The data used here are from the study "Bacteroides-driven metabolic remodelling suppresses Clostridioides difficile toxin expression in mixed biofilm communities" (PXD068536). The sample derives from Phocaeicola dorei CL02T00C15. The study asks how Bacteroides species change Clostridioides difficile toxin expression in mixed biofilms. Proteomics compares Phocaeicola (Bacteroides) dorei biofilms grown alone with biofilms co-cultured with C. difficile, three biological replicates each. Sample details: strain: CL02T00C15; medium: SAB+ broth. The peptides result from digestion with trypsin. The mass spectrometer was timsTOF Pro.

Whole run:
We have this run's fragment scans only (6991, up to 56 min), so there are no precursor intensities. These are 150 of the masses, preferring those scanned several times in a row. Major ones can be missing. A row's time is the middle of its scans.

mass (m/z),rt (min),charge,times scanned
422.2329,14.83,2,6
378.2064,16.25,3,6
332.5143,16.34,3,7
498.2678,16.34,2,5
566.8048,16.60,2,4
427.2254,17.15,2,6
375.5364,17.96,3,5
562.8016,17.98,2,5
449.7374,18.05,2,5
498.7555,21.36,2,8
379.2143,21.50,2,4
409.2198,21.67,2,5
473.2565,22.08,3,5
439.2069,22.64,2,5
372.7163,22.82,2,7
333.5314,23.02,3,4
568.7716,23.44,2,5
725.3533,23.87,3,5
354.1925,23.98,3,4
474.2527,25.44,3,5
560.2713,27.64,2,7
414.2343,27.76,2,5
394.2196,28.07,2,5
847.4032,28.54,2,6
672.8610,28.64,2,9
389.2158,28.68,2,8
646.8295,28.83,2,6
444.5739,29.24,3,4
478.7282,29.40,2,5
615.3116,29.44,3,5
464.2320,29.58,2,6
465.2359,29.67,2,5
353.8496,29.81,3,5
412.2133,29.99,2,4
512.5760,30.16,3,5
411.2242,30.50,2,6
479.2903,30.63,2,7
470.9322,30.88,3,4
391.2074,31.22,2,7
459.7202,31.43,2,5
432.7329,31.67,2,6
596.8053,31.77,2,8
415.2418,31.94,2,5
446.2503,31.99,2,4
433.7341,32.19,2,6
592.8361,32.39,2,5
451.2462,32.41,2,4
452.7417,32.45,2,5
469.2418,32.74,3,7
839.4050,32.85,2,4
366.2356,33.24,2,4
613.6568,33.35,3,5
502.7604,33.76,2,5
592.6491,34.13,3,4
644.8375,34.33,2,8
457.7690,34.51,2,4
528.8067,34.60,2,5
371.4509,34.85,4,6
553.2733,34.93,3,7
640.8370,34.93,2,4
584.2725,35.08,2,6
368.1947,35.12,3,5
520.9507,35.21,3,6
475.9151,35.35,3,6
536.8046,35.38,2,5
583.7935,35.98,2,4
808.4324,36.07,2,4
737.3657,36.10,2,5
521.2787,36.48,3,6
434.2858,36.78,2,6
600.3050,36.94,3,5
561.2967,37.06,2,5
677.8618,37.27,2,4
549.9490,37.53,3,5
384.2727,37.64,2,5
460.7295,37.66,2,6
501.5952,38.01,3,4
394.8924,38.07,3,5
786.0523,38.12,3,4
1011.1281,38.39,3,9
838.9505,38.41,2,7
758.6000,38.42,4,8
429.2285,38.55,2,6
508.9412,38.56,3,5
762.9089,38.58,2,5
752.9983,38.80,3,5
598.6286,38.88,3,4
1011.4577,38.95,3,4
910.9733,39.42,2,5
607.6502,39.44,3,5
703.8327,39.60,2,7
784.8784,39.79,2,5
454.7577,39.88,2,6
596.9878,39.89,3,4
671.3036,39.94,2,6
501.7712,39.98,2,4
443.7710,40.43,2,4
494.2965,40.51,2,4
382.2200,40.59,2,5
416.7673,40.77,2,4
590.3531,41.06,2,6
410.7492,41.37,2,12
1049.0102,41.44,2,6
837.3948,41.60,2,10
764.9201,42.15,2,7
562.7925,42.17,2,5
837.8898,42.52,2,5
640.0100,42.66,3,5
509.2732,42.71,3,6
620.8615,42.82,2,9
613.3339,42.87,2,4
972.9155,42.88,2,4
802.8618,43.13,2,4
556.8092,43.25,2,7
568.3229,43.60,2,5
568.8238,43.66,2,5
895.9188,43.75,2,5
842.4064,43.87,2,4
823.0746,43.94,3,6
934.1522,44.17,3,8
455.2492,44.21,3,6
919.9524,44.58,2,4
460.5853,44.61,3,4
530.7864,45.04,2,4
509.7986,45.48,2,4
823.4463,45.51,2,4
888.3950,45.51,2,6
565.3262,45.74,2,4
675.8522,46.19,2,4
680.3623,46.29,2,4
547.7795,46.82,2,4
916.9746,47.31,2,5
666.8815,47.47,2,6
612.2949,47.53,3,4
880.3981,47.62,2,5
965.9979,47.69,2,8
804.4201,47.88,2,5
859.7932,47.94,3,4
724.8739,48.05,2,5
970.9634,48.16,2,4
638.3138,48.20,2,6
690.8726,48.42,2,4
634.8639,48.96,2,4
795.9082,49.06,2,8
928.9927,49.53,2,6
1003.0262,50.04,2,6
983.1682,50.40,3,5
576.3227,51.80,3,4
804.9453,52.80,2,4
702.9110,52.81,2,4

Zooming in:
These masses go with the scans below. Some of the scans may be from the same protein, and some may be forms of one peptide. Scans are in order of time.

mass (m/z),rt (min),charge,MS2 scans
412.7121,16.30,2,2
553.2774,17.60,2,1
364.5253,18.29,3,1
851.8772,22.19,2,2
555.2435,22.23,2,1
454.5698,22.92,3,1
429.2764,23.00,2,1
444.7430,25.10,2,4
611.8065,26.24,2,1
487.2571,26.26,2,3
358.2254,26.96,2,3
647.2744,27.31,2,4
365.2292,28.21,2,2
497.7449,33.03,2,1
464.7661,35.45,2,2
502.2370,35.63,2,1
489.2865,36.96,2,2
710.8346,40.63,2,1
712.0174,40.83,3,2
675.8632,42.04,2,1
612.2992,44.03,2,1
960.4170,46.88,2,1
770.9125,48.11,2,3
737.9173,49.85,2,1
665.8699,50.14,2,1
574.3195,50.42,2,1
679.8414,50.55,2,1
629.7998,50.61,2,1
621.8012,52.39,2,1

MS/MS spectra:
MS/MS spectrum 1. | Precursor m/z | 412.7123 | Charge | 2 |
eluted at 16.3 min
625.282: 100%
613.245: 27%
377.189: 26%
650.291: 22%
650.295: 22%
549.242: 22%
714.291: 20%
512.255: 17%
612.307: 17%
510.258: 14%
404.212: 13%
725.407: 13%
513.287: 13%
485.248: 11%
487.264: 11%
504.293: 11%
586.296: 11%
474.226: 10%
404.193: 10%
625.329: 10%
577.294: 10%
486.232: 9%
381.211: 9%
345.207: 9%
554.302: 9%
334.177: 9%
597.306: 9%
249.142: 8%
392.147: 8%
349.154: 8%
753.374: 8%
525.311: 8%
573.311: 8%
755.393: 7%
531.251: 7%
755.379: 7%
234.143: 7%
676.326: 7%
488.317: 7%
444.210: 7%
Peak annotations: 625.282 -> y5 | 377.189 -> y6++ | 510.258 -> y4 | 404.193 -> precursor-NH3++ | 381.211 -> y3 | 753.374 -> y6 | 234.143 -> y2 | 444.210 -> b4
Best candidate: AKDEFSK
Match confidence: 0.99
Other candidates: none close
Source protein: Acid phosphatase (CE91St7_06250, A0AA37KE52)

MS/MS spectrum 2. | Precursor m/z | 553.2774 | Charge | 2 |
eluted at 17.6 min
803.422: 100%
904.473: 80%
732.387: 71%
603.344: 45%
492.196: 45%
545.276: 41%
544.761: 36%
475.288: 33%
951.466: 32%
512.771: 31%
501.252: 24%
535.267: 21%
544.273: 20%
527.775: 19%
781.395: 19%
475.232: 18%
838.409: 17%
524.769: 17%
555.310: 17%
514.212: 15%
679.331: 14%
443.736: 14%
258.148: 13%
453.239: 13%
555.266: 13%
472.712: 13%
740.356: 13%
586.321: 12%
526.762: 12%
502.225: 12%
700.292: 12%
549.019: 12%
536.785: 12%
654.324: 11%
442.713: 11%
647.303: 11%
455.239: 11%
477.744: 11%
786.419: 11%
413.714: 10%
Peak annotations: 803.422 -> y7 | 904.473 -> y8 | 732.387 -> y6 | 603.344 -> y5 | 544.761 -> precursor-NH3++ | 475.288 -> y4 | 544.273 -> precursor-H2O++ | 443.736 -> y8-H2O++ | 258.148 -> y2-NH3 | 586.321 -> y5-NH3 | 700.292 -> b7-H2O
Best candidate: NSTAEQSIQK
Match confidence: 0.99
Other candidates: none close
Source protein: Membrane protein (CE91St7_37500, A0AA37KL04)

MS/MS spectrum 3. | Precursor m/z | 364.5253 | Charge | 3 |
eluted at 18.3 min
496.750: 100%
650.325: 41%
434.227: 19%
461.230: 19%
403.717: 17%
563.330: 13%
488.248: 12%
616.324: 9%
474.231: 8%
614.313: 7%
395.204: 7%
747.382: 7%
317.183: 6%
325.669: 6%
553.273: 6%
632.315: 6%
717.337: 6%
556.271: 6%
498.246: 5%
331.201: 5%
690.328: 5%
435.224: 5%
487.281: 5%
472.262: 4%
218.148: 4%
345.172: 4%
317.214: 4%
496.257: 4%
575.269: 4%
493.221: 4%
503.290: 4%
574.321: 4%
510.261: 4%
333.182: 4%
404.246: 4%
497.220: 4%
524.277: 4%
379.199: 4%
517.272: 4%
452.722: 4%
Peak annotations: 496.750 -> y9++ | 650.325 -> y6 | 461.230 -> y8++ | 403.717 -> y7++ | 395.204 -> y7-NH3++ | 325.669 -> y6++ | 553.273 -> y5 | 632.315 -> y6-H2O | 496.257 -> y4 | 452.722 -> y8-NH3++
Best candidate: VADRPGGYTR
Match confidence: 0.99
Other candidates: none close
Source protein: Large ribosomal subunit protein bL17 (rplQ, A0A076IUF5)

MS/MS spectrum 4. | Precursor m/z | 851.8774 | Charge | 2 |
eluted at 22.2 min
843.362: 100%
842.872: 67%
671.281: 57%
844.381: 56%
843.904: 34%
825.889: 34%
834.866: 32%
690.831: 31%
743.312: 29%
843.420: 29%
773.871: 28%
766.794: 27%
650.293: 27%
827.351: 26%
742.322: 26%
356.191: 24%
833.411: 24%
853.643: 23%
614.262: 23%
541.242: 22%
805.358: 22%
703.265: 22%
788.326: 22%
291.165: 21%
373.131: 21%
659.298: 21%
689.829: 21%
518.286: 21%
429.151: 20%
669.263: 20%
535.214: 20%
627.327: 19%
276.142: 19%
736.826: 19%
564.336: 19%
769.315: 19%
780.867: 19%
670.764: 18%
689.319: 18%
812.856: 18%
Peak annotations: 843.362 -> precursor-NH3++ | 842.872 -> precursor-H2O++ | 671.281 -> b5 | 743.312 -> b12++ | 742.322 -> b6
Best candidate: EFQEHAAEEYNHAK
Match confidence: 0.60
Other candidates: none close
Source protein: Ferritin (KSU80_15680, A0AB35CD09), if the peptide is right

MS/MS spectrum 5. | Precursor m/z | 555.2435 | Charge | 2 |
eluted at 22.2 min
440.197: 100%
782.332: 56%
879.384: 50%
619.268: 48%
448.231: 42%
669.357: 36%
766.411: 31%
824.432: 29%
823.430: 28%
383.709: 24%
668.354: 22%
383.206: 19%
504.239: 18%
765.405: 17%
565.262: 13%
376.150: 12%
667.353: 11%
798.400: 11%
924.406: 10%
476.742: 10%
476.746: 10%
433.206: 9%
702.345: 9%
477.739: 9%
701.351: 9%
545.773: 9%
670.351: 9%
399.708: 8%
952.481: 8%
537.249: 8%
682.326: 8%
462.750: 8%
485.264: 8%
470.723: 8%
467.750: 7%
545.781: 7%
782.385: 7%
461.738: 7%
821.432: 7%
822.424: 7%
Peak annotations: 440.197 -> y7++ | 782.332 -> y6 | 879.384 -> y7 | 619.268 -> y5 | 504.239 -> y4 | 376.150 -> int PYD | 433.206 -> y3
Best candidate: ETPYDAEER
Match confidence: 0.99
Other candidates: none close
Source protein: 2,3-bisphosphoglycerate-independent phosphoglycerate mutase (gpmI, A0A5C6L5T3)

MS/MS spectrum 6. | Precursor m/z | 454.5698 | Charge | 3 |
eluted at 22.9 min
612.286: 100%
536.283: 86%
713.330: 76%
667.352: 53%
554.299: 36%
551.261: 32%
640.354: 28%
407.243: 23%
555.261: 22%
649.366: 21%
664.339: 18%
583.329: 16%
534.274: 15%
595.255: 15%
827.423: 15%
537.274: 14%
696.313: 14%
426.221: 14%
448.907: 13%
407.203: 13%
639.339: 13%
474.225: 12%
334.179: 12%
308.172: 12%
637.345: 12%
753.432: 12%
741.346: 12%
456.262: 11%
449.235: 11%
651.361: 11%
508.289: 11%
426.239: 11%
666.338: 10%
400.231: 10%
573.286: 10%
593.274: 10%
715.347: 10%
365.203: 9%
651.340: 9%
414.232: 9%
Peak annotations: 612.286 -> y5 | 536.283 -> b5 | 713.330 -> y6 | 407.243 -> b4 | 555.261 -> y4 | 649.366 -> b6 | 595.255 -> y5-NH3 | 696.313 -> y6-NH3 | 426.221 -> y3 | 308.172 -> b3 | 508.289 -> a5
Best candidate: HVAVELTGENHR
Match confidence: 0.99
Other candidates: none close
Source protein: dTDP-4-dehydrorhamnose 3,5-epimerase (rfbC, A0A858XPS8)

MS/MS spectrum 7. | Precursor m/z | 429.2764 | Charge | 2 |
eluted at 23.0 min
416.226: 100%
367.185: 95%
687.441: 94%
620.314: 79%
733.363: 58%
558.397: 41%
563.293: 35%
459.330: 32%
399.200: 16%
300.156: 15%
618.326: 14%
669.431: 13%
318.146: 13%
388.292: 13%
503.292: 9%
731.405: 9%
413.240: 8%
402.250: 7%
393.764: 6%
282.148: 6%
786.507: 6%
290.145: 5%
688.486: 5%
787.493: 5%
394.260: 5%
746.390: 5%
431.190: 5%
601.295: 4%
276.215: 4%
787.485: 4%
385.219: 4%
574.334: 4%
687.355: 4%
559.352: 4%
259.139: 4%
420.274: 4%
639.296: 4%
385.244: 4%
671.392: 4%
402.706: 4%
Peak annotations: 687.441 -> y6 | 558.397 -> y5 | 459.330 -> y4 | 300.156 -> b3 | 669.431 -> y6-H2O | 388.292 -> y3 | 413.240 -> int EVAL | 282.148 -> b3-H2O | 786.507 -> y7 | 420.274 -> precursor-H2O++ | 385.244 -> y7-NH3++
Best candidate: AVEVALKK
Match confidence: 0.99
Other candidates: none close
Source protein: Elongation factor Ts (tsf, A0A5C6K7X8)

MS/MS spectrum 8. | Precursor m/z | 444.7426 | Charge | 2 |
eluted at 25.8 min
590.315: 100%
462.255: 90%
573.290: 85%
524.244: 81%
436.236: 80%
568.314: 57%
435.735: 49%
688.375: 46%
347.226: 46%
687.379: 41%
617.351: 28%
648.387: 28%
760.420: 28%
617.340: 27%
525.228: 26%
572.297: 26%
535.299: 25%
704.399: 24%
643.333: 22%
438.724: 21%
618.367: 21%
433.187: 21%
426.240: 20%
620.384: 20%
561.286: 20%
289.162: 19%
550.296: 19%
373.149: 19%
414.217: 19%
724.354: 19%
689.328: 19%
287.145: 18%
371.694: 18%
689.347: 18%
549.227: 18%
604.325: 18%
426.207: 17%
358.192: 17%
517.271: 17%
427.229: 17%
Peak annotations: 590.315 -> y5 | 462.255 -> y4 | 573.290 -> y5-NH3 | 524.244 -> b5-H2O | 435.735 -> precursor-H2O++ | 347.226 -> y3 | 760.420 -> y7 | 525.228 -> b5-NH3 | 572.297 -> y5-H2O | 724.354 -> b7-H2O | 287.145 -> y5-NH3++ | 427.229 -> b4
Best candidate: QGIQDLSK
Match confidence: 0.99
Other candidates: none close
Source protein: Tetratricopeptide repeat protein (FSA04_20850, A0A5C6KT41)

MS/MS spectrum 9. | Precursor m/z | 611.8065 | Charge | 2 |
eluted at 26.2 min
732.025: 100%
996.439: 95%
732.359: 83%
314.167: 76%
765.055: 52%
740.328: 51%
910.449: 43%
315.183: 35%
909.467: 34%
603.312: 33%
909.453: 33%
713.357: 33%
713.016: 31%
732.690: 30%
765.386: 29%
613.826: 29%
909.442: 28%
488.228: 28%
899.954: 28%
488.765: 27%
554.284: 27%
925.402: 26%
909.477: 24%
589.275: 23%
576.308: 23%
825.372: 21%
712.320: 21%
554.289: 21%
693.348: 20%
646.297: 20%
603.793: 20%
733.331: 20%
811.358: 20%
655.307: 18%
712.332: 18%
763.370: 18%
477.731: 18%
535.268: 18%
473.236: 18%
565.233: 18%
Peak annotations: 996.439 -> y9 | 740.328 -> y6 | 925.402 -> y8 | 811.358 -> y7
Best candidate: IIANAEESGYR
Match confidence: 0.90
Other candidates: none close
Source protein: Peptidylprolyl isomerase (CE91St7_28720, A0A076IK43)

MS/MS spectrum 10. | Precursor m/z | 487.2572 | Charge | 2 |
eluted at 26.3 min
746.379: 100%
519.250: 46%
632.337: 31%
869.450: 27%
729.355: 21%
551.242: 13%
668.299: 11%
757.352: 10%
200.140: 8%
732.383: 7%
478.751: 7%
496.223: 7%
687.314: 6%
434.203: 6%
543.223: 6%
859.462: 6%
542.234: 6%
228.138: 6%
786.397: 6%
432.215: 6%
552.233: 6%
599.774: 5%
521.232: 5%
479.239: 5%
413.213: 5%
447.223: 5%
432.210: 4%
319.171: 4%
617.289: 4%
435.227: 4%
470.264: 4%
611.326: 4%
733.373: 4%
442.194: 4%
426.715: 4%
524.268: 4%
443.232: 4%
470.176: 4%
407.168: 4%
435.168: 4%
Peak annotations: 746.379 -> y6 | 519.250 -> y4 | 632.337 -> y5 | 729.355 -> y6-NH3 | 200.140 -> a2 | 478.751 -> precursor-NH3++ | 859.462 -> y7 | 228.138 -> b2 | 432.215 -> y3
Best candidate: NLNLSQER
Match confidence: 0.99
Other candidates: none close
Source protein: Membrane protein (CE91St7_37500, A0AA37KL04)

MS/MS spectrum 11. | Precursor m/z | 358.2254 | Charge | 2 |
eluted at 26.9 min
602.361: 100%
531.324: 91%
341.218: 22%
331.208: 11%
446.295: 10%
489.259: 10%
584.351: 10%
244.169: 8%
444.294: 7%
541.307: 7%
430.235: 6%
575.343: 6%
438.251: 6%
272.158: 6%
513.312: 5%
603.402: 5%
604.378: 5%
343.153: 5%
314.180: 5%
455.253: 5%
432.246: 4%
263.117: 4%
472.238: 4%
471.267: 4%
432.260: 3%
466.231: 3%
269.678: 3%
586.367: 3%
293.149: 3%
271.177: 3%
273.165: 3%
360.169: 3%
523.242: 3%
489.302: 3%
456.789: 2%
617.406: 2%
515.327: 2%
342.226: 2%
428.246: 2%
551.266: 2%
Peak annotations: 602.361 -> y6 | 531.324 -> y5 | 331.208 -> y3 | 584.351 -> y6-H2O | 444.294 -> y4 | 272.158 -> b3 | 513.312 -> y5-H2O | 314.180 -> y3-NH3
Best candidate: IASIVGR
Match confidence: 0.95
Other candidates: none close
Source protein: 2,3-bisphosphoglycerate-independent phosphoglycerate mutase (gpmI, A0A5C6L5T3)

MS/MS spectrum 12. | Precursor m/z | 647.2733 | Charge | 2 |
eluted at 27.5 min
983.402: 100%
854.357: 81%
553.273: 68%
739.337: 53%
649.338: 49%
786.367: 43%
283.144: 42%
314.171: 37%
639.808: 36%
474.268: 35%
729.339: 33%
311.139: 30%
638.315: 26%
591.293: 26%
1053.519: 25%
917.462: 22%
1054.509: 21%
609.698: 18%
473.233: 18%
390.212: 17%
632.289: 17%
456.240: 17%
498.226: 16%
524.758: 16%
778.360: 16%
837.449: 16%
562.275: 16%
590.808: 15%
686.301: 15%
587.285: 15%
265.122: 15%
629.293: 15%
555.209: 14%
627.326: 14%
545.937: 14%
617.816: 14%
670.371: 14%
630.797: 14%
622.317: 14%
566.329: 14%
Peak annotations: 311.139 -> b3-H2O | 591.293 -> y5
Best candidate: EQADSGDESVEK
Match confidence: 0.60
Other candidates: none close
Source protein: RagB/SusD family nutrient uptake outer membrane protein (F2Y51_05465, A0A4Q5HYQ3), if the peptide is right

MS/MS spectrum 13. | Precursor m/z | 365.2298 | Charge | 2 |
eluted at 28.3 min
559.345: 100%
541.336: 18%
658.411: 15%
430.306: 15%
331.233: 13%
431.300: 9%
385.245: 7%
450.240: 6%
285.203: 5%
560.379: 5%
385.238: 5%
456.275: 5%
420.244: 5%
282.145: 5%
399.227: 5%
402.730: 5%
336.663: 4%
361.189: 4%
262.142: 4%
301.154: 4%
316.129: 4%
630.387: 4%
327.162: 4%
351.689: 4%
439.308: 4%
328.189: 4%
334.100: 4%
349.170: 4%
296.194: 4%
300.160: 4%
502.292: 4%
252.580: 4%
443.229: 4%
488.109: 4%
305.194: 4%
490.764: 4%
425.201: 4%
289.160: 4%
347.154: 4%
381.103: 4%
Compared with scan 7, the neutral mass is about 128.09 Da lighter. Recurring here: scan 7's b3. Moved by the same mass: scan 7's y4 to 331.233 (y3 here), y5 to 430.306 (y4 here), y6 to 559.345 (y5 here), y7 to 658.411 (y6 here).
Peak annotations: 559.345 -> y5 | 541.336 -> y5-H2O | 658.411 -> y6 | 430.306 -> y4 | 331.233 -> y3 | 282.145 -> b3-H2O | 399.227 -> b4 | 328.189 -> int VEV | 300.160 -> b3
Best candidate: AVEVALK
Match confidence: 0.95
Other candidates: none close
Source protein: Elongation factor Ts (tsf, A0A5C6K7X8)

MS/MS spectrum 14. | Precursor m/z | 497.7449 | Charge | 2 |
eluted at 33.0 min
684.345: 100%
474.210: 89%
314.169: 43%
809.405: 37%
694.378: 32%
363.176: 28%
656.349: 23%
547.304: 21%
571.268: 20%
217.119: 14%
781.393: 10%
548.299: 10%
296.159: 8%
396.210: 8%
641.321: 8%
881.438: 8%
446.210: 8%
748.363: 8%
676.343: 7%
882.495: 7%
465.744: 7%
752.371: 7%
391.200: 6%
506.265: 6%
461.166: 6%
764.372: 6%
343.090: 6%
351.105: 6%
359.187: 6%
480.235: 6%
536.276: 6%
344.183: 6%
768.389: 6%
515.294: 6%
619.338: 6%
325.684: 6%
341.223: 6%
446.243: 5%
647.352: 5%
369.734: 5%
Peak annotations: 809.405 -> y7 | 694.378 -> y6 | 547.304 -> y5
Best candidate: GGADFTDIAK
Match confidence: 0.90
Other candidates: none close
Source protein: Peptidylprolyl isomerase (CE91St7_28720, A0A076IK43)

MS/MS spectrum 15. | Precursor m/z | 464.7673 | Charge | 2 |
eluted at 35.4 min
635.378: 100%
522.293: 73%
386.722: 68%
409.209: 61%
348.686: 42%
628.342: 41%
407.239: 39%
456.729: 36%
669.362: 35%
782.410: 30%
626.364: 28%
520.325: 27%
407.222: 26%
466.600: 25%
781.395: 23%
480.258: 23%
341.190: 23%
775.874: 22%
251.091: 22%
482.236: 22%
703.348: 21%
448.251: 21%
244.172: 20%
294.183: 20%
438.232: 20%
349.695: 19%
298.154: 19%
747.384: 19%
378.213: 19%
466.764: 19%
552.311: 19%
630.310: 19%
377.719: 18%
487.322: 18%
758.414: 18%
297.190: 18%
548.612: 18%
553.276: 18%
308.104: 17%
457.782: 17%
Peak annotations: 635.378 -> y5 | 522.293 -> y4 | 386.722 -> y6++ | 409.209 -> y3 | 407.239 -> b4 | 520.325 -> b5 | 377.719 -> y6-H2O++
Best candidate: GVHILFDK
Match confidence: 0.99
Other candidates: none close
Source protein: 2,3-bisphosphoglycerate-independent phosphoglycerate mutase (gpmI, A0A5C6L5T3)

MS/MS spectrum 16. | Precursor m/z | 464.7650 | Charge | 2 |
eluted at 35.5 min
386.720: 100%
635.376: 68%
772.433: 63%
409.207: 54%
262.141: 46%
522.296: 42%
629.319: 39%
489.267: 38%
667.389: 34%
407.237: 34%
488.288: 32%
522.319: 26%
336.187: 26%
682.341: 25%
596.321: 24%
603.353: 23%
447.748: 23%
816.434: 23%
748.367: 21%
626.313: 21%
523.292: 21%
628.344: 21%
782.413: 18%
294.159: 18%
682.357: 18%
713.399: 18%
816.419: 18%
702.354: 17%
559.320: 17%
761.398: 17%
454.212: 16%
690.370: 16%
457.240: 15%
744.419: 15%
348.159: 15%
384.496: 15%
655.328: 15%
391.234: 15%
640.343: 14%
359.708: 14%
The same precursor as scan 15 and at about the same time. The peaks in common include that scan's b4, y3, y4, y5 and y6++.
Peak annotations: 386.720 -> y6++ | 635.376 -> y5 | 772.433 -> y6 | 409.207 -> y3 | 262.141 -> y2 | 522.296 -> y4 | 489.267 -> int ILFD | 667.389 -> b6 | 407.237 -> b4 | 782.413 -> b7 | 294.159 -> b3
Best candidate: GVHILFDK
Match confidence: 0.99
Other candidates: none close
Source protein: 2,3-bisphosphoglycerate-independent phosphoglycerate mutase (gpmI, A0A5C6L5T3)

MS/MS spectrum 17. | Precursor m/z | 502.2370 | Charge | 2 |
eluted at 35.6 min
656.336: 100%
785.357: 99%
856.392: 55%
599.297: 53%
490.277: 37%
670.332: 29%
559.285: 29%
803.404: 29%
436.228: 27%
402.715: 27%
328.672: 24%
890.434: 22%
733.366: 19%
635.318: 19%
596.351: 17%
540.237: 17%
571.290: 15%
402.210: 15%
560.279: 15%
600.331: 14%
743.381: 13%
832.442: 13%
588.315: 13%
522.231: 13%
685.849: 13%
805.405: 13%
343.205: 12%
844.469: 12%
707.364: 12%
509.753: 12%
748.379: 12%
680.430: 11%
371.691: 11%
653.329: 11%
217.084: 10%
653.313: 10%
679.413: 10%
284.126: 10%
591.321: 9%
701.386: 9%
Peak annotations: 785.357 -> y6 | 856.392 -> y7 | 599.297 -> y4 | 670.332 -> y5 | 436.228 -> y3 | 653.313 -> y5-NH3
Best candidate: FADAYFNR
Match confidence: 0.99
Other candidates: none close
Source protein: Tetratricopeptide repeat protein (FSA04_20850, A0A5C6KT41)

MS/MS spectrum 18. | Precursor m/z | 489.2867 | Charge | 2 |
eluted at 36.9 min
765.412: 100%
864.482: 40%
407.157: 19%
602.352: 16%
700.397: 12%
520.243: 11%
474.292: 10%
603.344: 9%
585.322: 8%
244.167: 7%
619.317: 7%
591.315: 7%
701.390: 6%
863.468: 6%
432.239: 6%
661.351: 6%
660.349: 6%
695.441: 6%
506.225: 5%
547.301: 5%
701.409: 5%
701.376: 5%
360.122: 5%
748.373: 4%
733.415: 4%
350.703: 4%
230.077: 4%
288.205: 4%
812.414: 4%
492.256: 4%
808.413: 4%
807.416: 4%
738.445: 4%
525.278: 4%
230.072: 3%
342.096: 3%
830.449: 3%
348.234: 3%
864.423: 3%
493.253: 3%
Peak annotations: 765.412 -> y6 | 864.482 -> y7 | 407.157 -> int YQD | 602.352 -> y5 | 520.243 -> int YQDL | 474.292 -> y4 | 585.322 -> y5-NH3 | 619.317 -> b5 | 591.315 -> a5 | 506.225 -> int VYQD | 348.234 -> a3
Best candidate: IVYQDLVK
Match confidence: 0.99
Other candidates: none close
Source protein: 2,3-bisphosphoglycerate-independent phosphoglycerate mutase (gpmI, A0A5C6L5T3)

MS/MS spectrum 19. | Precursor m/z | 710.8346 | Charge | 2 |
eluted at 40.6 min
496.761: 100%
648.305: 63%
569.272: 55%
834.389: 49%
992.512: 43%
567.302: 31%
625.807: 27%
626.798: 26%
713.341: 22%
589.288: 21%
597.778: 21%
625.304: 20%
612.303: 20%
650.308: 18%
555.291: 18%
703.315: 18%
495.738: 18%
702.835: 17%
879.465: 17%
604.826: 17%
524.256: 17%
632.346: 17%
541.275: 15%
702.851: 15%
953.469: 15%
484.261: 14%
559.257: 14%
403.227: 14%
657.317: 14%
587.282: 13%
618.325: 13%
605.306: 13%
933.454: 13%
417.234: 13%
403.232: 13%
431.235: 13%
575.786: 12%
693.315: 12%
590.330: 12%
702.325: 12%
Peak annotations: 648.305 -> y7 | 569.272 -> b5-H2O | 834.389 -> y8 | 597.778 -> y11++ | 524.256 -> y10++ | 587.282 -> b5 | 933.454 -> y9 | 702.325 -> precursor-NH3++
Best candidate: EPFNVWGSGSQGR
Match confidence: 0.90
Other candidates: none close
Source protein: NAD-dependent epimerase/dehydratase family protein (E1I98_04450, A0A4R4GG66)

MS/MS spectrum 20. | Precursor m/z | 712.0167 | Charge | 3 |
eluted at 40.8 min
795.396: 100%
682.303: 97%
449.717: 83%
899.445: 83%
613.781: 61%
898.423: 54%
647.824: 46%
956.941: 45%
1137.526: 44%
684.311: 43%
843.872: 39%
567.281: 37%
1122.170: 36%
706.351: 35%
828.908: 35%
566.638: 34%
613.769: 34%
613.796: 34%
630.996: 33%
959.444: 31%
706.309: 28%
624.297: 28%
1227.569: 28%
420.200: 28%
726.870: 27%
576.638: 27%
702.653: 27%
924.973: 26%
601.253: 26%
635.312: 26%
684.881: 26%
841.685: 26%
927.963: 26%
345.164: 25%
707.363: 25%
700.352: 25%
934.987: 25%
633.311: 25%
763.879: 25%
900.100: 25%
Peak annotations: 795.396 -> y7 | 682.303 -> y6 | 449.717 -> b8++ | 613.781 -> b11++ | 898.423 -> b8 | 1137.526 -> y10 | 567.281 -> y5 | 706.351 -> precursor-NH3+++ | 726.870 -> b13++
Best candidate: IKPNDTNDVNDLLDAEGYK
Match confidence: 0.90
Other candidates: none close
Source protein: Glycine cleavage system H protein (gcvH, A0A076J261)

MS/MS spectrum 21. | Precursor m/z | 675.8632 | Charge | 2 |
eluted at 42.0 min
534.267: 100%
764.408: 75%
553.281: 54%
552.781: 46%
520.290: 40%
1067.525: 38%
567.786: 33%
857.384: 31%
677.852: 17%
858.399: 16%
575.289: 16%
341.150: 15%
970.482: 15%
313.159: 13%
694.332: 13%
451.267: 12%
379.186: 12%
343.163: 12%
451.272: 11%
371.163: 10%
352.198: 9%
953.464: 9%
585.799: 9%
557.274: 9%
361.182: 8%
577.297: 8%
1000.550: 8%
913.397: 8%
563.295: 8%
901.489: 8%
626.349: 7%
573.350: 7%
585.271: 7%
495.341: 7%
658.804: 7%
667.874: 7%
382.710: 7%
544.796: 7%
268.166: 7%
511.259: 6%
Peak annotations: 534.267 -> y9++ | 1067.525 -> y9 | 857.384 -> y7 | 970.482 -> y8 | 694.332 -> y6 | 953.464 -> y8-NH3 | 268.166 -> int GIP
Best candidate: LGIPIYTESETK
Match confidence: 0.90
Other candidates: none close
Source protein: RagB/SusD family nutrient uptake outer membrane protein (F2Y51_05465, A0A4Q5HYQ3)

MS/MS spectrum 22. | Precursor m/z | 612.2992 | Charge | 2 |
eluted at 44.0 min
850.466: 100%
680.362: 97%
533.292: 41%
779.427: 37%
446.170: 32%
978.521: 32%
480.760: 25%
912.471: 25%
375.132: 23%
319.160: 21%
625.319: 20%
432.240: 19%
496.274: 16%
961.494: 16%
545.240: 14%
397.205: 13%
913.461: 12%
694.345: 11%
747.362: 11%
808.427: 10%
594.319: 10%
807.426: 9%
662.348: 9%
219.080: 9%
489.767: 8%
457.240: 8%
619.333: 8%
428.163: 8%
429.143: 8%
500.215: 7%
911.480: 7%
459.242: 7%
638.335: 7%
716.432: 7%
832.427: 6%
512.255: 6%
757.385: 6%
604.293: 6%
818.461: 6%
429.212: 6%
Peak annotations: no assignments
Best candidate: no reliable match
Part of the spectrum fits: DMQAVFTIDGK (2+), giving 319.160 -> y3 | 375.132 -> b3 | 446.170 -> b4 | 533.292 -> y5 | 545.240 -> b5 | 680.362 -> y6 | 779.427 -> y7 | 850.466 -> y8 | 978.521 -> y9

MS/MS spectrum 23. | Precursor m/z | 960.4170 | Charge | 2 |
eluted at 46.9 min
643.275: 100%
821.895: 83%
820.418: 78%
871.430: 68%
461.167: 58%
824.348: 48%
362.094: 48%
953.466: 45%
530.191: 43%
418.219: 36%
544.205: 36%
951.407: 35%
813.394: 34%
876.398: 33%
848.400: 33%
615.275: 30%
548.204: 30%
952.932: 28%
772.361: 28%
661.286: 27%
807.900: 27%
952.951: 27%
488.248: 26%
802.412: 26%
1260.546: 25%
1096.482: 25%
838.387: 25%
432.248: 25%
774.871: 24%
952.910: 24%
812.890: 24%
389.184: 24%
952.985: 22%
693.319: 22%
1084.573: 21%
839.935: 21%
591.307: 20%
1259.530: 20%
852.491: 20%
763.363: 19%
Peak annotations: 643.275 -> b6-H2O | 461.167 -> b4 | 824.348 -> b7 | 530.191 -> b5-H2O | 418.219 -> y3 | 951.407 -> precursor-H2O++ | 876.398 -> y7 | 548.204 -> b5 | 661.286 -> b6 | 1096.482 -> y9 | 1259.530 -> y10
Best candidate: DMDVSIYGYTDNQGWR
Match confidence: 0.90
Other candidates: none close
Source protein: Membrane protein (CE91St7_37500, A0AA37KL04)

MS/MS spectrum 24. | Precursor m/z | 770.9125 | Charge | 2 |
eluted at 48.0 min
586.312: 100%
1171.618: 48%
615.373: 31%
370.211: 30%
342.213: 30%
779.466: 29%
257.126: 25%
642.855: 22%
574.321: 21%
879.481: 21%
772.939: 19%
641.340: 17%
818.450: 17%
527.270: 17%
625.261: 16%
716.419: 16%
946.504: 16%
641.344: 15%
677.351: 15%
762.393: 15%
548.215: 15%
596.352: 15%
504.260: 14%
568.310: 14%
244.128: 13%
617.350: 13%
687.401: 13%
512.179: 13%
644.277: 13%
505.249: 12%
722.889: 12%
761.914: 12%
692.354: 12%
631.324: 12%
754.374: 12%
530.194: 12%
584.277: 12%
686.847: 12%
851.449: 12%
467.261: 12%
Peak annotations: 586.312 -> y10++ | 1171.618 -> y10 | 370.211 -> b4 | 342.213 -> a4 | 257.126 -> b3 | 642.855 -> y11++ | 574.321 -> y5 | 818.450 -> y7 | 946.504 -> y8 | 762.393 -> precursor-NH3++ | 687.401 -> y6 | 761.914 -> precursor-H2O++ | 467.261 -> b5
Best candidate: AANLPQQMIENIAK
Match confidence: 0.99
Other candidates: none close
Source protein: Elongation factor Ts (tsf, A0A5C6K7X8)

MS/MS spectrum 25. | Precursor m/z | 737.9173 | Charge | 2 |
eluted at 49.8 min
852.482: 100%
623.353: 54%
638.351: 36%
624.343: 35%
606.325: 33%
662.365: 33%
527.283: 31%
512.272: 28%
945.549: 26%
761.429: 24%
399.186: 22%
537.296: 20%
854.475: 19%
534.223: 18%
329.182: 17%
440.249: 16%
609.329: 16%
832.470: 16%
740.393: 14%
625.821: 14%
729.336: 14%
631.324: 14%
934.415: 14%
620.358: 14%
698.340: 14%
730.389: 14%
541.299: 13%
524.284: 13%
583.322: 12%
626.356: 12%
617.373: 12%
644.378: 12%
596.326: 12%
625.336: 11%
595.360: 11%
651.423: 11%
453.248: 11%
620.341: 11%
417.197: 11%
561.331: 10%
Peak annotations: 662.365 -> y6 | 512.272 -> b5-H2O | 945.549 -> y9 | 761.429 -> y7 | 399.186 -> b4-H2O | 832.470 -> y8 | 417.197 -> b4
Best candidate: DSITIIAVPVYAGR
Match confidence: 0.90
Other candidates: none close
Source protein: 4Fe-4S dicluster domain-containing protein (FSA04_19985, A0A5C6KWH0)

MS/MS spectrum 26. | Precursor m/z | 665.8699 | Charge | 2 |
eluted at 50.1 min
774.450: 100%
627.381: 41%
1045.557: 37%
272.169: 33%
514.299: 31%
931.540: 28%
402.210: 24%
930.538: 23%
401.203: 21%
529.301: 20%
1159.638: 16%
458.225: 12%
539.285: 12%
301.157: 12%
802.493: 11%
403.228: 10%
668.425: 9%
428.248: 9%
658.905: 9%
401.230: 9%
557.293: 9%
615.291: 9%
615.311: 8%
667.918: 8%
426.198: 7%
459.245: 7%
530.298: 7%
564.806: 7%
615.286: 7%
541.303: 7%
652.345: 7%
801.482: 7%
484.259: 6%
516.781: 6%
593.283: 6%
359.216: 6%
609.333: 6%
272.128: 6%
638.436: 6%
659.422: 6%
Peak annotations: 774.450 -> y6 | 627.381 -> y5 | 272.169 -> y2 | 514.299 -> y4 | 930.538 -> b9 | 401.203 -> b4 | 529.301 -> a6 | 458.225 -> b5 | 539.285 -> b6-H2O | 557.293 -> b6
Best candidate: TAIDGVFILEPR
Match confidence: 0.99
Other candidates: none close
Source protein: dTDP-4-dehydrorhamnose 3,5-epimerase (rfbC, A0A858XPS8)

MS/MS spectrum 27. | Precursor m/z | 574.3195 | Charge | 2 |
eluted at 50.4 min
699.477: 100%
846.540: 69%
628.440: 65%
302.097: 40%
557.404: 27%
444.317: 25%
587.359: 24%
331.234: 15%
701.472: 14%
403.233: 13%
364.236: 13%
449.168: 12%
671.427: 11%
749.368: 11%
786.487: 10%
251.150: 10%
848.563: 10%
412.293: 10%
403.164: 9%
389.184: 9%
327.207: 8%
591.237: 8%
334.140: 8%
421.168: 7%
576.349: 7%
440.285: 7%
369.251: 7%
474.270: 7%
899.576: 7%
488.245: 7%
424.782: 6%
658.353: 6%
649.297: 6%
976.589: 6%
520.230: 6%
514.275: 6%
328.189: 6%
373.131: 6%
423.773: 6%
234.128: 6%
Peak annotations: 699.477 -> y7 | 846.540 -> y8 | 628.440 -> y6 | 302.097 -> b3 | 557.404 -> y5 | 444.317 -> y4 | 331.234 -> y3 | 403.233 -> int FAAI | 449.168 -> b4 | 591.237 -> b6 | 334.140 -> int GEF | 421.168 -> a4 | 369.251 -> int AAII | 423.773 -> y8++
Best candidate: DGEFAAIIALK
Match confidence: 0.99
Other candidates: none close
Source protein: Elongation factor Ts (tsf, A0A5C6K7X8)

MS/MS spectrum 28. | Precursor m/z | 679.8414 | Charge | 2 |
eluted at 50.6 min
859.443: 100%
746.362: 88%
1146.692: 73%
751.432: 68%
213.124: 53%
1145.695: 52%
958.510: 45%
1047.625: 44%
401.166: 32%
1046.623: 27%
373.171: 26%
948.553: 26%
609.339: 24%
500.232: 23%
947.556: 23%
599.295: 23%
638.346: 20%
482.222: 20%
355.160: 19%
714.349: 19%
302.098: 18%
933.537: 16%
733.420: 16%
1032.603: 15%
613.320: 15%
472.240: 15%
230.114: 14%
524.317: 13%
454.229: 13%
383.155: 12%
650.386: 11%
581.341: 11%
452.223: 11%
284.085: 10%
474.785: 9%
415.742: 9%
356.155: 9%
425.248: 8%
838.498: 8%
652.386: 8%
Peak annotations: 859.443 -> y6 | 746.362 -> y5 | 958.510 -> y7 | 401.166 -> b4 | 373.171 -> a4 | 500.232 -> b5 | 599.295 -> y4 | 482.222 -> b5-H2O | 302.098 -> b3 | 613.320 -> b6 | 472.240 -> a5 | 383.155 -> b4-H2O | 452.223 -> y3 | 284.085 -> b3-H2O
Best candidate: EGDVVIFFNYR
Match confidence: 0.99
Other candidates: none close
Source protein: 2,3-bisphosphoglycerate-independent phosphoglycerate mutase (gpmI, A0A5C6L5T3)

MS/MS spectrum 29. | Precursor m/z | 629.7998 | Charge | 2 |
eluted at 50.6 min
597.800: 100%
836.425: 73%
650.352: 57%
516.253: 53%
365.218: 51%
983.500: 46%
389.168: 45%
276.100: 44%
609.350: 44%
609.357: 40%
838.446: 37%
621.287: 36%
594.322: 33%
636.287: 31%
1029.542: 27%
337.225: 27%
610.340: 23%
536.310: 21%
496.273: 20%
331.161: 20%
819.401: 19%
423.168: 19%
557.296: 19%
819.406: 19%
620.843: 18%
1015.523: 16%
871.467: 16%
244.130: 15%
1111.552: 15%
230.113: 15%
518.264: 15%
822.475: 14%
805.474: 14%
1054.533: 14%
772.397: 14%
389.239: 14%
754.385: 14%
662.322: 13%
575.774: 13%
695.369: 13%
Peak annotations: 597.800 -> precursor-CH4SO++ | 836.425 -> y6 | 650.352 -> y5 | 983.500 -> y7 | 276.100 -> b3 | 621.287 -> precursor-NH3++ | 536.310 -> y4 | 819.401 -> y6-NH3 | 423.168 -> b4 | 1111.552 -> y9 | 1054.533 -> y8 | 389.239 -> y3
Best candidate: M(ox)GAFWNFIEK
Match confidence: 0.99
Other candidates: none close
Source protein: Peptidylprolyl isomerase (CE91St7_28720, A0A076IK43)

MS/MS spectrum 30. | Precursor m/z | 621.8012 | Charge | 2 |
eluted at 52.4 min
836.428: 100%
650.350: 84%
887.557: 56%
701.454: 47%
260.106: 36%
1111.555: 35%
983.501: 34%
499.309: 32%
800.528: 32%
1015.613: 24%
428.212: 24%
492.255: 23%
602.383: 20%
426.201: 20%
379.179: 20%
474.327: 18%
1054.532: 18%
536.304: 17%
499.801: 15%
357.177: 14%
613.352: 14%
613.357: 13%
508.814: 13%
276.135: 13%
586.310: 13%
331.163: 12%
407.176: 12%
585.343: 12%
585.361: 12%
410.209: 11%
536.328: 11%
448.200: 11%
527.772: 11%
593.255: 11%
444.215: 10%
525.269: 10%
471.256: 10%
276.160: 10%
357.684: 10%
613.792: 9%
Compared with scan 29, the neutral mass is about 16.00 Da lighter. Shared peaks include scan 29's y4, y5, y6, y7, y8 and y9. Shifted by that mass: scan 29's b3 to 260.106, b4 to 407.176.
Peak annotations: 836.428 -> y6 | 650.350 -> y5 | 260.106 -> b3 | 1111.555 -> y9 | 983.501 -> y7 | 492.255 -> y7++ | 379.179 -> a4 | 1054.532 -> y8 | 536.304 -> y4 | 276.135 -> int GAF | 407.176 -> b4 | 410.209 -> y6-NH3++ | 448.200 -> int FWN | 527.772 -> y8++ | 593.255 -> b5 | 276.160 -> y2
Best candidate: MGAFWNFIEK
Match confidence: 0.99
Other candidates: none close
Source protein: Peptidylprolyl isomerase (CE91St7_28720, A0A076IK43)

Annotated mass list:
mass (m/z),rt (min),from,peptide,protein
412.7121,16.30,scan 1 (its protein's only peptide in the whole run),AKDEFSK,Acid phosphatase (A0AA37KE52) (rests on one peptide)
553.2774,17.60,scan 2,NSTAEQSIQK,Membrane protein (A0AA37KL04)
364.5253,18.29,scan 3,VADRPGGYTR,rplQ
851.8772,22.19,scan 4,EFQEHAAEEYNHAK (uncertain),"Ferritin (A0AB35CD09), if the peptide is right"
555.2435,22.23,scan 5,ETPYDAEER,gpmI
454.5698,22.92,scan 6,HVAVELTGENHR,rfbC
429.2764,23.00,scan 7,AVEVALKK,tsf
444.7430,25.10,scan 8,QGIQDLSK,Tetratricopeptide repeat protein (A0A5C6KT41)
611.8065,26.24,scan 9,IIANAEESGYR,Peptidylprolyl isomerase (A0A076IK43)
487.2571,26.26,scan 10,NLNLSQER,Membrane protein (A0AA37KL04)
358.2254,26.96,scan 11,IASIVGR,gpmI
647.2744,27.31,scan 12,EQADSGDESVEK (uncertain),"RagB/SusD family nutrient uptake outer membrane protein (A0A4Q5HYQ3), if the peptide is right"
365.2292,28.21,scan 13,AVEVALK,tsf
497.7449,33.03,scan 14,GGADFTDIAK,Peptidylprolyl isomerase (A0A076IK43)
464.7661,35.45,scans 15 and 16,GVHILFDK,gpmI
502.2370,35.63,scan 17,FADAYFNR,Tetratricopeptide repeat protein (A0A5C6KT41)
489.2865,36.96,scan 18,IVYQDLVK,gpmI
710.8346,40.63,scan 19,EPFNVWGSGSQGR,NAD-dependent epimerase/dehydratase family protein (A0A4R4GG66)
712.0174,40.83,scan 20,IKPNDTNDVNDLLDAEGYK,gcvH
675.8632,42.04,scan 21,LGIPIYTESETK,RagB/SusD family nutrient uptake outer membrane protein (A0A4Q5HYQ3)
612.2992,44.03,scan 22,unassigned,-
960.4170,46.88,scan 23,DMDVSIYGYTDNQGWR,Membrane protein (A0AA37KL04)
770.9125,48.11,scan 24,AANLPQQMIENIAK,tsf
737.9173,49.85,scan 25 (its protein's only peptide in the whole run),DSITIIAVPVYAGR,4Fe-4S dicluster domain-containing protein (A0A5C6KWH0) (rests on one peptide)
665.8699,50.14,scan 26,TAIDGVFILEPR,rfbC
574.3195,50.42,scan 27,DGEFAAIIALK,tsf
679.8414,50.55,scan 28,EGDVVIFFNYR,gpmI
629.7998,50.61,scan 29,M(ox)GAFWNFIEK,Peptidylprolyl isomerase (A0A076IK43)
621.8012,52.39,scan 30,MGAFWNFIEK,Peptidylprolyl isomerase (A0A076IK43)

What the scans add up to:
- Scans 2, 10 and 23: 3 peptides of Membrane protein (CE91St7_37500, A0AA37KL04). These scans cover residues 145-178 of its 243 residues.
- Scans 5, 11, 15, 16, 18 and 28: 5 peptides of 2,3-bisphosphoglycerate-independent phosphoglycerate mutase (gpmI, A0A5C6L5T3). These scans cover residues 73-80, 177-183, 245-255, 296-303 and 342-350 of its 504 residues.
- Scans 6 and 26: 2 peptides of dTDP-4-dehydrorhamnose 3,5-epimerase (rfbC, A0A858XPS8). These scans cover residues 6-17 and 97-108 of its 189 residues.
- Scans 7, 13, 24 and 27: 4 peptides of Elongation factor Ts (tsf, A0A5C6K7X8). These scans cover residues 66-76, 217-224 and 267-280 of its 329 residues.
- Scans 8 and 17: 2 peptides of Tetratricopeptide repeat protein (FSA04_20850, A0A5C6KT41). These scans cover residues 622-629 and 641-648 of its 669 residues.
- Scans 9, 14, 29 and 30: 3 peptides of Peptidylprolyl isomerase (CE91St7_28720, A0A076IK43). These scans cover residues 170-179, 388-397 and 497-507 of its 710 residues.